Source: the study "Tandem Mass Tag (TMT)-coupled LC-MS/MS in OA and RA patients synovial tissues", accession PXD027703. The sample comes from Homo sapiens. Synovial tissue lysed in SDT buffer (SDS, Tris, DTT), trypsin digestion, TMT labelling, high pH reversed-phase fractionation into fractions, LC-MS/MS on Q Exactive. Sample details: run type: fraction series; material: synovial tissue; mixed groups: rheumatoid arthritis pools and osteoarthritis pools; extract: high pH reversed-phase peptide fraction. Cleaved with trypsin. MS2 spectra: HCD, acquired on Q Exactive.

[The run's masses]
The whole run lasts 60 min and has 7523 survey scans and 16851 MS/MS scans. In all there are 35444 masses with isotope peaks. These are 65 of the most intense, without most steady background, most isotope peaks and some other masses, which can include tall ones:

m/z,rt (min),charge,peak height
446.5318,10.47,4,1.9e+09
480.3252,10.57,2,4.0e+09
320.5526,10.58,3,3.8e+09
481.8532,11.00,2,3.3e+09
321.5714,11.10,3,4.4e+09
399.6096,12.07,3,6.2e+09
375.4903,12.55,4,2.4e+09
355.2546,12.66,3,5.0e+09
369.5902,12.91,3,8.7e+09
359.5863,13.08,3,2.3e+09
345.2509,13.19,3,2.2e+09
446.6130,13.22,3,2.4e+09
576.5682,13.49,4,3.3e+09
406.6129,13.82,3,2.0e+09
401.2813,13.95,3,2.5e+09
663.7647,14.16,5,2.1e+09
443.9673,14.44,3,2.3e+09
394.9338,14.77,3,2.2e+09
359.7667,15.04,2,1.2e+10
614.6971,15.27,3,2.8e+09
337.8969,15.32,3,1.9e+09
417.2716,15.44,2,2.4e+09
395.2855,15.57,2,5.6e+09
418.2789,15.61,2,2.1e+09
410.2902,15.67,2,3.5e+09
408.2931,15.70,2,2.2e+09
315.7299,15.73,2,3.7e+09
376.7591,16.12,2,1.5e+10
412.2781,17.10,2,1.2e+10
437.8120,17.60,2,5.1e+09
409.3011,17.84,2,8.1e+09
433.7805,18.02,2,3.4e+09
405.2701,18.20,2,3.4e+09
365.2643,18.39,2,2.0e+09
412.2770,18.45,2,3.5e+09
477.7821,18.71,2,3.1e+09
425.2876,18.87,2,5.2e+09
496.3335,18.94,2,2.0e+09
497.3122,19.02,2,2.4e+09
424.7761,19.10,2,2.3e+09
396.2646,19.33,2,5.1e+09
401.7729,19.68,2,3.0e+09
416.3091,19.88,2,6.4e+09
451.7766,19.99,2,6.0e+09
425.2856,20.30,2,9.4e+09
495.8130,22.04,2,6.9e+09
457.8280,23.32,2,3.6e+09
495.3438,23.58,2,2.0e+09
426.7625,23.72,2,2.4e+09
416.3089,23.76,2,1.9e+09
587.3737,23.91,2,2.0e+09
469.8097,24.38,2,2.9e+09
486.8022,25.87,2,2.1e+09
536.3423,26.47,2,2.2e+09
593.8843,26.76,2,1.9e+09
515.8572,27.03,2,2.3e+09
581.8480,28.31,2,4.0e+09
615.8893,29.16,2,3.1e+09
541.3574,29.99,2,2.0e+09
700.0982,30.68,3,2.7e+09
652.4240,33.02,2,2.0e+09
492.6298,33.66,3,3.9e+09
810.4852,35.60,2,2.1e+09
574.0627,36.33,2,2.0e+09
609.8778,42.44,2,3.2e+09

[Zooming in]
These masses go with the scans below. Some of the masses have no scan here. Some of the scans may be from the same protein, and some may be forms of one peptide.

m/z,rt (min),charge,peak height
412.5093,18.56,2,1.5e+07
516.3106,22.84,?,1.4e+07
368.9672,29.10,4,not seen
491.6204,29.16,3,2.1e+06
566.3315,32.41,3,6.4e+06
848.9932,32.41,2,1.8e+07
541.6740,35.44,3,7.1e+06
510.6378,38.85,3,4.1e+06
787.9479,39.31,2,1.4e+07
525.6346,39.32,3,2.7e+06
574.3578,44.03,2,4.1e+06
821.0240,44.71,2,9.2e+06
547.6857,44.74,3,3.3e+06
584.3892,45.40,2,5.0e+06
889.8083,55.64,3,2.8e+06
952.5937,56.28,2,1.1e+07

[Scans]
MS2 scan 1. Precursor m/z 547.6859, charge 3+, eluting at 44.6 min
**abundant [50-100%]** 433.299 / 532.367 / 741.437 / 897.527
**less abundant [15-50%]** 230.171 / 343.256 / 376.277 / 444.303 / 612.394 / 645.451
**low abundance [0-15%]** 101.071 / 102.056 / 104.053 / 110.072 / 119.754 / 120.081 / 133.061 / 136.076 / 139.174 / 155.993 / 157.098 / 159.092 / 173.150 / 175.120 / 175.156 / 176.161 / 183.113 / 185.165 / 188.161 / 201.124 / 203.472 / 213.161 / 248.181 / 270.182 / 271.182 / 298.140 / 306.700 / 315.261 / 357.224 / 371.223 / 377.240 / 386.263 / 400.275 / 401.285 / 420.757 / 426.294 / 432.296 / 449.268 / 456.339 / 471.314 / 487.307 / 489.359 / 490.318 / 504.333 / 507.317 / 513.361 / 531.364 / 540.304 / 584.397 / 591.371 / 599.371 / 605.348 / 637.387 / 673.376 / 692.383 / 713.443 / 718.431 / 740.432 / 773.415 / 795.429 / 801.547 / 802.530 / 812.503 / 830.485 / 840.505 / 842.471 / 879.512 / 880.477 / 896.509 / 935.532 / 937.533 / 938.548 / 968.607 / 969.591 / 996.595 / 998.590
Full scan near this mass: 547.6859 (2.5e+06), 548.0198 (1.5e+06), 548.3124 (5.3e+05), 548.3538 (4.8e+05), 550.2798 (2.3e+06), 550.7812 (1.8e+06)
Peptide: (tmt)-ITPAEVGVLVGK(tmt), 0.99
From: Profilin-1 (PFN1, P07737)
Interpreted peaks: {"imm. E": 102.056, "int. VG": 157.098, "int. VL-CO": 185.165, "int. VL": 213.161, "cleaved tag": 230.171, "int. GVL": 270.182, "int. PAE": 298.140, "a1+": 315.261, "b1+": 343.256, "y1+": 376.277, "b2-H2O+": 426.294, "y2+": 433.299, "b2+": 444.303, "a3+": 513.361, "y3+": 532.367, "a4+": 584.397, "y10++": 599.371, "b4+": 612.394, "y4+": 645.451, "a5+": 713.443, "b5+": 741.437, "y6+": 801.547, "b6+": 840.505, "b7-H2O+": 879.512, "b7+": 897.527, "a8+": 968.607, "b8+": 996.595}

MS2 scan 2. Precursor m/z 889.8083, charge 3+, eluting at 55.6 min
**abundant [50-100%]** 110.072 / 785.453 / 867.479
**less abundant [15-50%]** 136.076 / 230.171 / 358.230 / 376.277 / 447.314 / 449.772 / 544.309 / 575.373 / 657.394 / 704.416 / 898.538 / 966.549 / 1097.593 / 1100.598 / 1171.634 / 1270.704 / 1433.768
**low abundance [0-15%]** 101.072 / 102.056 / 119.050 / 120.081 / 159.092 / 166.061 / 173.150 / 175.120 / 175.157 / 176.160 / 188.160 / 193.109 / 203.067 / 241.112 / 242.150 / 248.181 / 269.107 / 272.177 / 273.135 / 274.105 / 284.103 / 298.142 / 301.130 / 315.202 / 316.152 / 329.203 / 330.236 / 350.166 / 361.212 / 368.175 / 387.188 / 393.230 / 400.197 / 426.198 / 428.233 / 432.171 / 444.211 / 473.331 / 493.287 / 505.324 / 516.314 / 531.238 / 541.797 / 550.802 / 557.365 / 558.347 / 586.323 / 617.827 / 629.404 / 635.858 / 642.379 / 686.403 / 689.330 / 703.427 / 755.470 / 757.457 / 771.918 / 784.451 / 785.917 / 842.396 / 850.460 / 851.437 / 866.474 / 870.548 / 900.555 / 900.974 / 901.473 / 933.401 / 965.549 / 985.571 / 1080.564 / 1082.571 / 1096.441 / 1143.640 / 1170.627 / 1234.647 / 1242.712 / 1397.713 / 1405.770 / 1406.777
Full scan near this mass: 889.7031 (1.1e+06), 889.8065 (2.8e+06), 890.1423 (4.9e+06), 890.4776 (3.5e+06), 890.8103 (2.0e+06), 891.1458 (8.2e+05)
Peptide: (tmt)-QWIQISDAVYHMVYEQAK(tmt), 0.99
From: Protein Niban 2 (NIBAN2, Q96TA1)
Interpreted peaks: {"imm. Q": 101.072, "imm. E": 102.056, "imm. H": 110.072, "imm. Y": 136.076, "imm. W": 159.092, "int. SD": 203.067, "cleaved tag": 230.171, "int. HM-CO": 241.112, "int. IQ": 242.150, "int. HM": 269.107, "int. YH-CO": 273.135, "int. SDA": 274.105, "int. ISD-H2O": 298.142, "int. YH": 301.130, "int. ISD": 316.152, "a1+": 330.236, "b1+": 358.230, "int. HMV": 368.175, "y1+": 376.277, "int. ISDA": 387.188, "int. VYH": 400.197, "int. WIQ": 428.233, "int. YHM": 432.171, "int. QISD": 444.211, "y2+": 447.314, "a2+": 516.314, "int. VYHM": 531.238, "b2+": 544.309, "y3-H2O+": 557.365, "y3-NH3+": 558.347, "y3+": 575.373, "y8++": 617.827, "a3+": 629.404, "b3+": 657.394, "y4-H2O+": 686.403, "y4+": 704.416, "a4+": 757.457, "b4+": 785.453, "b11++": 785.917, "y5-NH3+": 850.460, "b12++": 851.437, "y5+": 867.479, "a5+": 870.548, "b5+": 898.538, "b13++": 900.974, "b13++ isotope": 901.473, "y6+": 966.549, "b6+": 985.571, "y7-NH3+": 1080.564, "y7+": 1097.593, "b7+": 1100.598, "a8+": 1143.640, "b8+": 1171.634, "y8+": 1234.647, "a9+": 1242.712, "b9+": 1270.704, "y9+": 1397.713, "a10+": 1405.770, "a10+ isotope": 1406.777, "b10+": 1433.768}

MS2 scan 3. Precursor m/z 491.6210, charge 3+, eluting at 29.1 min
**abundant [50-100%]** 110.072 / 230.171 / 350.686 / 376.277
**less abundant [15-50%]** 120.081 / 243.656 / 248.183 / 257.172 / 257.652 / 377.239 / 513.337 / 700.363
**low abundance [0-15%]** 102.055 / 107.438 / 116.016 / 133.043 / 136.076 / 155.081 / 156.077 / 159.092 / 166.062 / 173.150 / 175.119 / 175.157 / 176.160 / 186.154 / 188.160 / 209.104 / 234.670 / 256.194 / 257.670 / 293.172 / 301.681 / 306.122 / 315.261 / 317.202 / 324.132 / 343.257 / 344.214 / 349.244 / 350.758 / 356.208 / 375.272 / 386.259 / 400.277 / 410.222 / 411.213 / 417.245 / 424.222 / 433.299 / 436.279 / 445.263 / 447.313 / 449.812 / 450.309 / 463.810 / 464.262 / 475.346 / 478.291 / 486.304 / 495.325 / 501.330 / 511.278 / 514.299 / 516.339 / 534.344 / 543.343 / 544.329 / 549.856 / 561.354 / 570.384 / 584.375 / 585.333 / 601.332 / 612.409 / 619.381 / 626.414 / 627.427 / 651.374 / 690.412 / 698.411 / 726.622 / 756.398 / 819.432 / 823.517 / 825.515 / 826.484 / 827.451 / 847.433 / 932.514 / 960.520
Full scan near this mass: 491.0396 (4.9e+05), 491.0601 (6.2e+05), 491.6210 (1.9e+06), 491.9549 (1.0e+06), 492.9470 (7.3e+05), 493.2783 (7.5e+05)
Peptide: (tmt)-FHADFIHK(tmt), 0.99
From: Serine hydrolase BPHL (BPHL, Q86WA6)
Interpreted peaks: {"imm. H": 110.072, "imm. F": 120.081, "int. HA": 209.104, "cleaved tag": 230.171, "y2++": 257.172, "b2++": 257.652, "b3++": 293.172, "int. HAD": 324.132, "a1+": 349.244, "b4++": 350.686, "y1+": 376.277, "b1+": 377.239, "b5++": 424.222, "a2+": 486.304, "y2-H2O+": 495.325, "y2+": 513.337, "b2+": 514.299, "b3+": 585.333, "y3+": 626.414, "b4+": 700.363, "a5+": 819.432, "b5+": 847.433, "b6+": 960.520}

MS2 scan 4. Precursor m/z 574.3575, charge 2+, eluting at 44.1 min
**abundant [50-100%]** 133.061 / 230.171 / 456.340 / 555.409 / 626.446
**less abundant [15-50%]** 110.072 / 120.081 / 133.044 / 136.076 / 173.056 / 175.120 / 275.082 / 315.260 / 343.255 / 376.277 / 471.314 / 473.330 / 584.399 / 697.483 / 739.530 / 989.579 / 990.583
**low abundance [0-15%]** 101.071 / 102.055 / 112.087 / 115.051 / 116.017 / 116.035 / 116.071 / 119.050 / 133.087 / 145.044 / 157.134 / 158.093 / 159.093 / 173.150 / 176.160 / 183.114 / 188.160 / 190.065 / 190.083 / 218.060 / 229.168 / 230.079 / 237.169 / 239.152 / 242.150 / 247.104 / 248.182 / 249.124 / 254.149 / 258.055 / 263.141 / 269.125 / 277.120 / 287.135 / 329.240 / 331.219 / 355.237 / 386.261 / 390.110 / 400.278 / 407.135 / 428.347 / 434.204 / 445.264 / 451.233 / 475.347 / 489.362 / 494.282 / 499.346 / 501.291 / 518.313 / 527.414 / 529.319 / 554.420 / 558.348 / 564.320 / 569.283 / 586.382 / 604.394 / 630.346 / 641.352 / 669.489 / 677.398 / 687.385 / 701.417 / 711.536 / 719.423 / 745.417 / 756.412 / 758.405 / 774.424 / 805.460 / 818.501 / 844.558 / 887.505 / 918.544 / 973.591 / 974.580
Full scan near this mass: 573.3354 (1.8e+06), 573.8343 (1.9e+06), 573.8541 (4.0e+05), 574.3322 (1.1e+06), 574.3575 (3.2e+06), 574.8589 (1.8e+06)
Peptide: (tmt)-IQLIFER, 0.99
From: Spliceosome associated factor 3, U4/U6 recycling protein (SART3, Q15020)
Interpreted peaks: {"imm. Q": 101.071, "imm. E": 102.055, "imm. R-NH3": 112.087, "imm. F": 120.081, "y1-NH3+": 158.093, "y1+": 175.120, "cleaved tag": 230.171, "y2-NH3+": 287.135, "a1+": 315.260, "b1+": 343.255, "int. QLI": 355.237, "y3-NH3+": 434.204, "y3+": 451.233, "b2+": 471.314, "y4+": 564.320, "b3+": 584.399, "a4+": 669.489, "y5+": 677.398, "b4+": 697.483, "y6+": 805.460, "b5+": 844.558, "b6+": 973.591}

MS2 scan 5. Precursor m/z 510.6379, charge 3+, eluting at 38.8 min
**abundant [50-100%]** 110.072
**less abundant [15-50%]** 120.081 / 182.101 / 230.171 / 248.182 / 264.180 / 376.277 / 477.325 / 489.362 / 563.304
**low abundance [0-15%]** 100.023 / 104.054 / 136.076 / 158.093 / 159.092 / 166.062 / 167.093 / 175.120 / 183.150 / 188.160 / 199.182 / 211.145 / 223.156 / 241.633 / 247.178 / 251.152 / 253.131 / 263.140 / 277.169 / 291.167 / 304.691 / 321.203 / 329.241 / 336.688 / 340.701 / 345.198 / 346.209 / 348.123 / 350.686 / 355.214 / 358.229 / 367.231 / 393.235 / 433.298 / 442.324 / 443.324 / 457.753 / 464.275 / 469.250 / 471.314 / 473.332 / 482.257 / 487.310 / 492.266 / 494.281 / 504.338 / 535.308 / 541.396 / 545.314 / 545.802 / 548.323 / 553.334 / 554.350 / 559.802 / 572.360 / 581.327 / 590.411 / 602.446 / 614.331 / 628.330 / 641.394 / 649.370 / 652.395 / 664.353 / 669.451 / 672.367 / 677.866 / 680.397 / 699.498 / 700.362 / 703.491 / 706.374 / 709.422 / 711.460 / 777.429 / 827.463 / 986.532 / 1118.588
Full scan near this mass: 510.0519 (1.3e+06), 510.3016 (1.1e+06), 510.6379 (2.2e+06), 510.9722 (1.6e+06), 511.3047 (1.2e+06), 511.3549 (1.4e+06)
Peptide: (tmt)-DFAHMPLLK(tmt), 0.99
From: Sterol 26-hydroxylase, mitochondrial (CYP27A1, Q02318)
Interpreted peaks: {"imm. M": 104.054, "imm. H": 110.072, "imm. F": 120.081, "int. PL-CO": 183.150, "int. PL": 211.145, "cleaved tag": 230.171, "b1+": 345.198, "b4++": 350.686, "y1+": 376.277, "a2+": 464.275, "y2+": 489.362, "b2+": 492.266, "a3+": 535.308, "b3+": 563.304, "y3+": 602.446, "a4+": 672.367, "y4+": 699.498, "b4+": 700.362}
Probable second peptide in the scan: (tmt)-HDVVFLITK(tmt)/3 at m/z 510.66, with y2+ 477.325, b2+ 482.257, b3+ 581.327, y3+ 590.411, b4+ 680.397, y4+ 703.491, b5+ 827.463

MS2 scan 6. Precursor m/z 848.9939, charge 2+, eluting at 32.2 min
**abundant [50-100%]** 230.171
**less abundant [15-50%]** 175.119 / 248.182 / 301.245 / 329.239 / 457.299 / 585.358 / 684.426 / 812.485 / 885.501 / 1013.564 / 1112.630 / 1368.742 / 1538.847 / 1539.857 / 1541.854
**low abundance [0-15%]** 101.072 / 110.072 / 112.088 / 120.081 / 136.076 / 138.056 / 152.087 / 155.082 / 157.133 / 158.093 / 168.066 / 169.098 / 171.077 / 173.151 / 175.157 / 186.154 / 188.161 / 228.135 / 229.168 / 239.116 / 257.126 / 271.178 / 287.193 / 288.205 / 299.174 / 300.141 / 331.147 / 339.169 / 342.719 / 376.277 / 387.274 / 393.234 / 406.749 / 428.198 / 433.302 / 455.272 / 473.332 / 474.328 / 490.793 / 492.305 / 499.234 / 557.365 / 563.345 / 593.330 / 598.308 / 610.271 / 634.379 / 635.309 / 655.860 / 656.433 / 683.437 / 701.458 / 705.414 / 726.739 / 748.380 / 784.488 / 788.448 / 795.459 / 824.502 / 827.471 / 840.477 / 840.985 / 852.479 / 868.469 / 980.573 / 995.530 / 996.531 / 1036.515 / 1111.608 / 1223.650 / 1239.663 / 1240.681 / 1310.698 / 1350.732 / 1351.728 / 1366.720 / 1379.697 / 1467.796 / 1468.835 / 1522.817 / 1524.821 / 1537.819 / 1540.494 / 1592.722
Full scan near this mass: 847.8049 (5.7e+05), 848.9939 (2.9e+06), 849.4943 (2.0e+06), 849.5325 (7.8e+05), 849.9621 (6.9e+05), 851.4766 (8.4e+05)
Peptide: (tmt)-VQQVQPAMQAVIR, 0.99
From: Protein Niban 2 (NIBAN2, Q96TA1)
Interpreted peaks: {"imm. Q": 101.072, "imm. R-NH3": 112.088, "y1-NH3+": 158.093, "int. PA": 169.098, "y1+": 175.119, "int. QV": 228.135, "cleaved tag": 230.171, "int. QQ": 257.126, "y2-NH3+": 271.178, "y2+": 288.205, "int. QAV": 299.174, "int. PAM": 300.141, "a1+": 301.245, "b1+": 329.239, "int. AMQ": 331.147, "y3+": 387.274, "int. QPAM": 428.198, "b2+": 457.299, "int. PAMQA": 499.234, "a3+": 557.365, "b3+": 585.358, "int. PAMQAV": 598.308, "a4+": 656.433, "b4+": 684.426, "a5+": 784.488, "y7+": 788.448, "b5-NH3+": 795.459, "b5+": 812.485, "precursor-NH3++": 840.477, "precursor-NH3++ isotope": 840.985, "y8-NH3+": 868.469, "y8+": 885.501, "b7+": 980.573, "y9-NH3+": 996.531, "y9+": 1013.564, "b8+": 1111.608, "y10+": 1112.630, "y11-NH3+": 1223.650, "b9+": 1239.663, "y11+": 1240.681, "b10+": 1310.698, "y12-NH3+": 1351.728, "y12+": 1368.742}

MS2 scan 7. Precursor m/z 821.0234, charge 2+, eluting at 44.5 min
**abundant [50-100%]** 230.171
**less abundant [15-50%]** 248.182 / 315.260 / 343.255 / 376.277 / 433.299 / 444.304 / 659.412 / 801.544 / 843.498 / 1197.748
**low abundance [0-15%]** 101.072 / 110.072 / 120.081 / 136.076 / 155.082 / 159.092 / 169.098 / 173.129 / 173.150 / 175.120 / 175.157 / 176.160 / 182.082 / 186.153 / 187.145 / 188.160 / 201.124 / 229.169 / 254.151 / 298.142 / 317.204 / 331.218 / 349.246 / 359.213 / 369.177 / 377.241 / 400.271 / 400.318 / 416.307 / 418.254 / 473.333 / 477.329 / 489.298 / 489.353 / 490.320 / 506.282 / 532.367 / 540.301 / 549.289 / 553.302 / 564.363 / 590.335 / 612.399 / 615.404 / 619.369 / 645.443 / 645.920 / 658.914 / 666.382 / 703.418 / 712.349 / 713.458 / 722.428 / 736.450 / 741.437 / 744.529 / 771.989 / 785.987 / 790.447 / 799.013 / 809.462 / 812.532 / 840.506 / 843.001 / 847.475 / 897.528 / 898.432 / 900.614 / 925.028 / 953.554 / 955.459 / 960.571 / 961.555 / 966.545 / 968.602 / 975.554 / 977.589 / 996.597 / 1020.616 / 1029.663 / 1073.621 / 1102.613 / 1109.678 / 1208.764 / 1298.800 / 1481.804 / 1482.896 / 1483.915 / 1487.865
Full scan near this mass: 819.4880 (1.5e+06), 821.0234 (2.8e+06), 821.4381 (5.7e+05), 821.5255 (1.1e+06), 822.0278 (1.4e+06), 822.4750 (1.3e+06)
Same neutral mass as scan 1, in a different charge state and at about the same time. Shared peaks include scan 1's b5+, b6+, b7+, b8+, y1+, y2+, y3+ and y6+.
Peptide: (tmt)-ITPAEVGVLVGK(tmt), 0.99
From: Profilin-1 (PFN1, P07737)
Interpreted peaks: {"cleaved tag": 230.171, "int. PAE": 298.142, "a1+": 315.260, "b1+": 343.255, "y1+": 376.277, "a2+": 416.307, "y2+": 433.299, "b2+": 444.304, "y3+": 532.367, "int. PAEVGV": 553.302, "b4+": 612.399, "b5+": 741.437, "y5+": 744.529, "y6+": 801.544, "b6+": 840.506, "b7+": 897.528, "y7+": 900.614, "a8+": 968.602, "b8+": 996.597, "y8+": 1029.663, "b9+": 1109.678, "y10+": 1197.748, "b10+": 1208.764, "y11+": 1298.800}

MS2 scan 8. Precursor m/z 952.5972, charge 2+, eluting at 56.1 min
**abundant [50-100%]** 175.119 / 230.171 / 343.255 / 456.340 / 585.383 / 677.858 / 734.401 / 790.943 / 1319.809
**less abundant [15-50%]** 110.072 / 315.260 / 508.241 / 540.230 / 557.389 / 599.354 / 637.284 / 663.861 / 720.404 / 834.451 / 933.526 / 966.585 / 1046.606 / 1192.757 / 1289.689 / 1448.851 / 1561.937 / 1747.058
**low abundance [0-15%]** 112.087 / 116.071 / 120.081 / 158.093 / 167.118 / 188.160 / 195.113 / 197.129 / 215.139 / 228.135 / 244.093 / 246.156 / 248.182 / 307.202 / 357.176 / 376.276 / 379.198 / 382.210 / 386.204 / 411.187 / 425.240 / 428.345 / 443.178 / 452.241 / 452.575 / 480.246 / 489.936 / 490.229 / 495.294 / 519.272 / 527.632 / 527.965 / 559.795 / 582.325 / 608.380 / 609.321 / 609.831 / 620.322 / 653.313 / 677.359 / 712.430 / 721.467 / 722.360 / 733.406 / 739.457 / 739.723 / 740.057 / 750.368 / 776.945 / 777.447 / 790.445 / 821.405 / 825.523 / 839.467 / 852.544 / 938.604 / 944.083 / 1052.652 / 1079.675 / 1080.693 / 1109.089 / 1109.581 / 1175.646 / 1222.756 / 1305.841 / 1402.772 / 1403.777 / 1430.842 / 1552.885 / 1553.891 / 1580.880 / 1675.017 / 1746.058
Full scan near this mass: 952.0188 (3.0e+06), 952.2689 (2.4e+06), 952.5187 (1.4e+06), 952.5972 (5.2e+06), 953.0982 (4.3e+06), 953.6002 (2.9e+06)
Peptide: (tmt)-ILEPGLNILIPVLDR, 0.99
From: Stomatin-like protein 2, mitochondrial (STOML2, Q9UJZ1)
Interpreted peaks: {"imm. R-NH3": 112.087, "y1-NH3+": 158.093, "y1+": 175.119, "int. PV": 197.129, "int. LN": 228.135, "cleaved tag": 230.171, "a1+": 315.260, "b1+": 343.255, "int. PGLN": 382.210, "y3-NH3+": 386.204, "int. PVLD": 425.240, "a2+": 428.345, "b2+": 456.340, "int. PGLNI": 495.294, "a3+": 557.389, "y5-NH3+": 582.325, "b3+": 585.383, "y5+": 599.354, "int. PGLNIL": 608.380, "b5+": 739.457, "y7+": 825.523, "b6+": 852.544, "y8+": 938.604, "precursor-NH3++": 944.083, "b7+": 966.585, "y9+": 1052.652, "b8+": 1079.675, "b9+": 1192.757, "y11+": 1222.756, "b10+": 1305.841, "y12+": 1319.809, "y13-H2O+": 1430.842, "y13+": 1448.851, "y14+": 1561.937}

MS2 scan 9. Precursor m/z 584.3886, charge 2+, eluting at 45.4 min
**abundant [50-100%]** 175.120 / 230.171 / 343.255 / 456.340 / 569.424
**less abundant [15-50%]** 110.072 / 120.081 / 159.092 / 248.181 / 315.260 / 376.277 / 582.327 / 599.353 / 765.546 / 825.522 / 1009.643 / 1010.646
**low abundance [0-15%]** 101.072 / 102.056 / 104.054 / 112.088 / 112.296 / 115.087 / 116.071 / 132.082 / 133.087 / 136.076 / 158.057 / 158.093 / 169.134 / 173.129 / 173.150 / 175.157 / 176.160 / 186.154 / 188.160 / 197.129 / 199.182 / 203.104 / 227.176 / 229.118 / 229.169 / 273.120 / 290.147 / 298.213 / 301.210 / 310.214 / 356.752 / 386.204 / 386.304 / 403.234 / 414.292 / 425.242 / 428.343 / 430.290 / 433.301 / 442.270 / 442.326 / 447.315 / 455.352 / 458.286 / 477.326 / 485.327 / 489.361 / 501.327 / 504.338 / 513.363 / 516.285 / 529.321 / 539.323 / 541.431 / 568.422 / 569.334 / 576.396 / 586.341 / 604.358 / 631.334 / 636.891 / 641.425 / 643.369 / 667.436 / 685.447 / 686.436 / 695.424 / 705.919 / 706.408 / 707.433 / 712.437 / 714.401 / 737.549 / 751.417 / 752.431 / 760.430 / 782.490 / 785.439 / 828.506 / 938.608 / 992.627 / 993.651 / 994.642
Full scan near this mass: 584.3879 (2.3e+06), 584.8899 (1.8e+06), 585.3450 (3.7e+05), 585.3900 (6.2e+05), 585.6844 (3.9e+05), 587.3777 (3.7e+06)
Compared with scan 8, the neutral mass is about 736.42 Da lighter. Shared peaks include scan 8's b1+, b2+, y1+, y5+ and y7+. Moved by the same mass: scan 8's b10+ to 569.424 (b3+ here), y13+ to 712.437 (y6+ here).
Peptide: (tmt)-ILIPVLDR, 0.98
From: Stomatin-like protein 2, mitochondrial (STOML2, Q9UJZ1)
Interpreted peaks: {"imm. R-NH3": 112.088, "y1-NH3+": 158.093, "int. PV-CO": 169.134, "y1+": 175.120, "int. PV": 197.129, "int. LI-CO": 199.182, "int. LI": 227.176, "int. LD": 229.118, "cleaved tag": 230.171, "y2-NH3+": 273.120, "y2+": 290.147, "int. IPV": 310.214, "a1+": 315.260, "b1+": 343.255, "y3-NH3+": 386.204, "y3+": 403.234, "int. PVLD": 425.242, "a2+": 428.343, "b2+": 456.340, "a3+": 541.431, "b3+": 569.424, "y5-NH3+": 582.327, "y5+": 599.353, "y6+": 712.437, "a5+": 737.549, "b5+": 765.546, "y7+": 825.522, "b7+": 993.651}

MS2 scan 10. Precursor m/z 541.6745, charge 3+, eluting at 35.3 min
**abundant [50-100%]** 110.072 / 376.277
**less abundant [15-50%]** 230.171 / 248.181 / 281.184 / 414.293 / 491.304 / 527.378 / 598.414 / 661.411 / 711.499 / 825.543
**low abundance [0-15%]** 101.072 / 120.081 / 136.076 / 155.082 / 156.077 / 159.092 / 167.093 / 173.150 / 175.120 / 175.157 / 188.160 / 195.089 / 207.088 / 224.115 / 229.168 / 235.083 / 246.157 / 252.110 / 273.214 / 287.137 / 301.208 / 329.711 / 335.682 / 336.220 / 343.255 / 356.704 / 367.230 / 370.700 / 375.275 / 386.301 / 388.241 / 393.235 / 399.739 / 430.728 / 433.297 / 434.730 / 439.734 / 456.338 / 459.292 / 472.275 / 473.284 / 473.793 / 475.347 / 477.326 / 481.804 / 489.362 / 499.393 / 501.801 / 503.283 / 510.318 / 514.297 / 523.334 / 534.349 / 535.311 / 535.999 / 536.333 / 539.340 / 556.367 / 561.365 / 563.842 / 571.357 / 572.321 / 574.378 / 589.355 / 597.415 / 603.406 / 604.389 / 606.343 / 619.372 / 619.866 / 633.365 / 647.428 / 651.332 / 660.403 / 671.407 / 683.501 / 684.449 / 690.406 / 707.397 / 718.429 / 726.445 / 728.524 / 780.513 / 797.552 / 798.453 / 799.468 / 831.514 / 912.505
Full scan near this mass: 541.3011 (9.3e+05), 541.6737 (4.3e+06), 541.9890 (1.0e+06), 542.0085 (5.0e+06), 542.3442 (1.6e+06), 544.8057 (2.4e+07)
Peptide: (tmt)-ALLALNHGLDK(tmt), 0.99
From: Stromal interaction molecule 1 (STIM1, Q13586)
Interpreted peaks: {"imm. H": 110.072, "int. HG-CO": 167.093, "int. HG": 195.089, "int. NH-CO": 224.115, "cleaved tag": 230.171, "y2++": 246.157, "int. NH": 252.110, "a1+": 273.214, "b1+": 301.208, "y1+": 376.277, "a2+": 386.301, "y5++": 399.739, "b2+": 414.293, "b7++": 481.804, "y2+": 491.304, "b8-NH3++": 501.801, "b8++": 510.318, "b3+": 527.378, "precursor-NH3+++": 535.999, "precursor-NH3+++ isotope": 536.333, "b4+": 598.414, "y3+": 604.389, "y4+": 661.411, "a5+": 683.501, "b5+": 711.499, "a6+": 797.552, "b6+": 825.543, "y6+": 912.505}

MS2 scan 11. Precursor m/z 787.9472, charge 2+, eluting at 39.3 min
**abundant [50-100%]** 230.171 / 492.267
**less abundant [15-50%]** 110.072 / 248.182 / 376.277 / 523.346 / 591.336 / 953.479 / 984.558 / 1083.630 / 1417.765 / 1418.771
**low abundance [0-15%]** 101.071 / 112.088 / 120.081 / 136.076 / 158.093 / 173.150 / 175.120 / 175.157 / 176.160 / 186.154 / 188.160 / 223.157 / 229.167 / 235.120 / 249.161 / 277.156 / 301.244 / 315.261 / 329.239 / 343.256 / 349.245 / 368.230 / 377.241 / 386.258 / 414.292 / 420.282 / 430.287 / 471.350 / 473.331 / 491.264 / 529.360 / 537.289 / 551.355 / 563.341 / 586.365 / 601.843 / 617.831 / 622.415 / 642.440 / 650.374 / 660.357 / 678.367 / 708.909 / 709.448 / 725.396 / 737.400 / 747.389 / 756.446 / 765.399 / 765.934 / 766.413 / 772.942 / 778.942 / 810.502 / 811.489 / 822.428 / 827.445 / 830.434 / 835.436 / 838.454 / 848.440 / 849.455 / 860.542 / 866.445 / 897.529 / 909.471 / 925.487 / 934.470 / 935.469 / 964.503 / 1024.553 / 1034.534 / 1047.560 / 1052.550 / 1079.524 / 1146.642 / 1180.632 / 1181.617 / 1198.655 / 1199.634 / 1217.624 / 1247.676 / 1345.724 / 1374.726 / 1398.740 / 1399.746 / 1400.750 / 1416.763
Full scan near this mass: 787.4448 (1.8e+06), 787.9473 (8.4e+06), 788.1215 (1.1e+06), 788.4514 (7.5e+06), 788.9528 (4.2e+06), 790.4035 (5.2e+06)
Peptide: (tmt)-FDVSSTSVFK(tmt), 0.99
From: Protein Niban 2 (NIBAN2, Q96TA1)
Interpreted peaks: {"imm. F": 120.081, "cleaved tag": 230.171, "a1+": 349.245, "y1+": 376.277, "b1+": 377.241, "b2+": 492.267, "y2+": 523.346, "a3+": 563.341, "b3+": 591.336, "y3+": 622.415, "a4+": 650.374, "b4-H2O+": 660.357, "b4+": 678.367, "y4+": 709.448, "b5-H2O+": 747.389, "b5+": 765.399, "precursor-H2O++": 778.942, "y5+": 810.502, "a6+": 838.454, "b6-H2O+": 848.440, "b6+": 866.445, "y6+": 897.529, "a7+": 925.487, "b7-H2O+": 935.469, "b7+": 953.479, "y7+": 984.558, "a8+": 1024.553, "b8-H2O+": 1034.534, "b8+": 1052.550, "y8+": 1083.630, "b9-H2O+": 1181.617, "y9+": 1198.655}

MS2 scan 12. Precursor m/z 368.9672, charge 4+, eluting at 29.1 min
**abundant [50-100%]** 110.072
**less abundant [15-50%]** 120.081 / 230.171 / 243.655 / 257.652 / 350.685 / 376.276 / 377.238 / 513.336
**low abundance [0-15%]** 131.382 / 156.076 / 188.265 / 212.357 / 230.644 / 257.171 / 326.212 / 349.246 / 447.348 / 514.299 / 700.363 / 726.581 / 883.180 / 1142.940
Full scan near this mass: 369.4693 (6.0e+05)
Same neutral mass as scan 3, at another charge and at about the same time. The peaks in common include scan 3's b1+, b2+, b2++, b4+, b4++, y1+, y2+ and y2++.
Peptide: (tmt)-FHADFIHK(tmt), 0.99
From: Serine hydrolase BPHL (BPHL, Q86WA6)
Interpreted peaks: {"imm. H": 110.072, "imm. F": 120.081, "cleaved tag": 230.171, "y2++": 257.171, "b2++": 257.652, "a1+": 349.246, "b4++": 350.685, "y1+": 376.276, "b1+": 377.238, "y2+": 513.336, "b2+": 514.299, "b4+": 700.363}

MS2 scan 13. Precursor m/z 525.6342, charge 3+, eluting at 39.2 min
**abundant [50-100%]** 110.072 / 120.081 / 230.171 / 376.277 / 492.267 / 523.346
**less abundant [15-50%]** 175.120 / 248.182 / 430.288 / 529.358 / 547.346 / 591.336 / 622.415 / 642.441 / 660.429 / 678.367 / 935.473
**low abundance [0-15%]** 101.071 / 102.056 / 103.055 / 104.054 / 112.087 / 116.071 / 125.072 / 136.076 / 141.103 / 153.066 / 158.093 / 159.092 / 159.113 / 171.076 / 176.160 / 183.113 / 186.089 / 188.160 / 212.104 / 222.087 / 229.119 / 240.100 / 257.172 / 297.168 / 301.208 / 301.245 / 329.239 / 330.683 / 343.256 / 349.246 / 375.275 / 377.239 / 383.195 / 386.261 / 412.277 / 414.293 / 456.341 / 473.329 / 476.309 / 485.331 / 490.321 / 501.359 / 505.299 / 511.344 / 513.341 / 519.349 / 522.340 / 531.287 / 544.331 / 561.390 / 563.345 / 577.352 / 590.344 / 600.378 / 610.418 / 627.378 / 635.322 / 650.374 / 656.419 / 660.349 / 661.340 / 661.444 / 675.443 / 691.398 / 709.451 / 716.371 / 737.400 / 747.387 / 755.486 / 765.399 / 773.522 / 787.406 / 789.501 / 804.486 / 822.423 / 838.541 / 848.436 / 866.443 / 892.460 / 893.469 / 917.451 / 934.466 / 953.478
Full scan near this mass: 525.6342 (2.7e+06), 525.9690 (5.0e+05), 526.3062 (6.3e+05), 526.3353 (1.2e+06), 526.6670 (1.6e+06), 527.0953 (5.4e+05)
Same neutral mass as scan 11, at another charge and at about the same time. Recurring here: that scan's b4+, b5+, b6+, b7+, y1+, y2+, y3+ and y4+.
Peptide: (tmt)-FDVSSTSVFK(tmt), 0.99
From: Protein Niban 2 (NIBAN2, Q96TA1)
Interpreted peaks: {"imm. F": 120.081, "cleaved tag": 230.171, "a1+": 349.246, "y1+": 376.277, "b1+": 377.239, "b2+": 492.267, "y2+": 523.346, "a3+": 563.345, "b3+": 591.336, "y3+": 622.415, "a4+": 650.374, "b4+": 678.367, "y4+": 709.451, "a5+": 737.400, "b5-H2O+": 747.387, "b5+": 765.399, "b6-H2O+": 848.436, "b6+": 866.443, "b7-H2O+": 935.473, "b7+": 953.478}

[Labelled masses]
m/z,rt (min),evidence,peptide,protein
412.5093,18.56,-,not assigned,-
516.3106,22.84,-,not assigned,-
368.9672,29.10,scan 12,(tmt)-FHADFIHK(tmt),BPHL
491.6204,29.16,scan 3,(tmt)-FHADFIHK(tmt),BPHL
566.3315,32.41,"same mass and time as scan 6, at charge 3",(tmt)-VQQVQPAMQAVIR,NIBAN2
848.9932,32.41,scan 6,(tmt)-VQQVQPAMQAVIR,NIBAN2
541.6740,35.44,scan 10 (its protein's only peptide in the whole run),(tmt)-ALLALNHGLDK(tmt),STIM1 (rests on one peptide)
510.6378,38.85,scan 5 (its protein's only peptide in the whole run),(tmt)-DFAHMPLLK(tmt),CYP27A1 (rests on one peptide)
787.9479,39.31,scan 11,(tmt)-FDVSSTSVFK(tmt),NIBAN2
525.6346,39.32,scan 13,(tmt)-FDVSSTSVFK(tmt),NIBAN2
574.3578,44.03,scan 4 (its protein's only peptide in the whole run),(tmt)-IQLIFER,SART3 (rests on one peptide)
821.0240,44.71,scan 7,(tmt)-ITPAEVGVLVGK(tmt),PFN1
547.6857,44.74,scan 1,(tmt)-ITPAEVGVLVGK(tmt),PFN1
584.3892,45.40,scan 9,(tmt)-ILIPVLDR,STOML2
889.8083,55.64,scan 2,(tmt)-QWIQISDAVYHMVYEQAK(tmt),NIBAN2
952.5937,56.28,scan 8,(tmt)-ILEPGLNILIPVLDR,STOML2

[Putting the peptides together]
- Scans 2, 6, 11 and 13: 3 peptides of Protein Niban 2 (NIBAN2, Q96TA1). These scans cover residues 267-284, 294-306 and 421-430 of its 746 residues.
- Scans 8 and 9: 2 peptides of Stomatin-like protein 2, mitochondrial (STOML2, Q9UJZ1). These scans cover residues 58-72 of its 356 residues.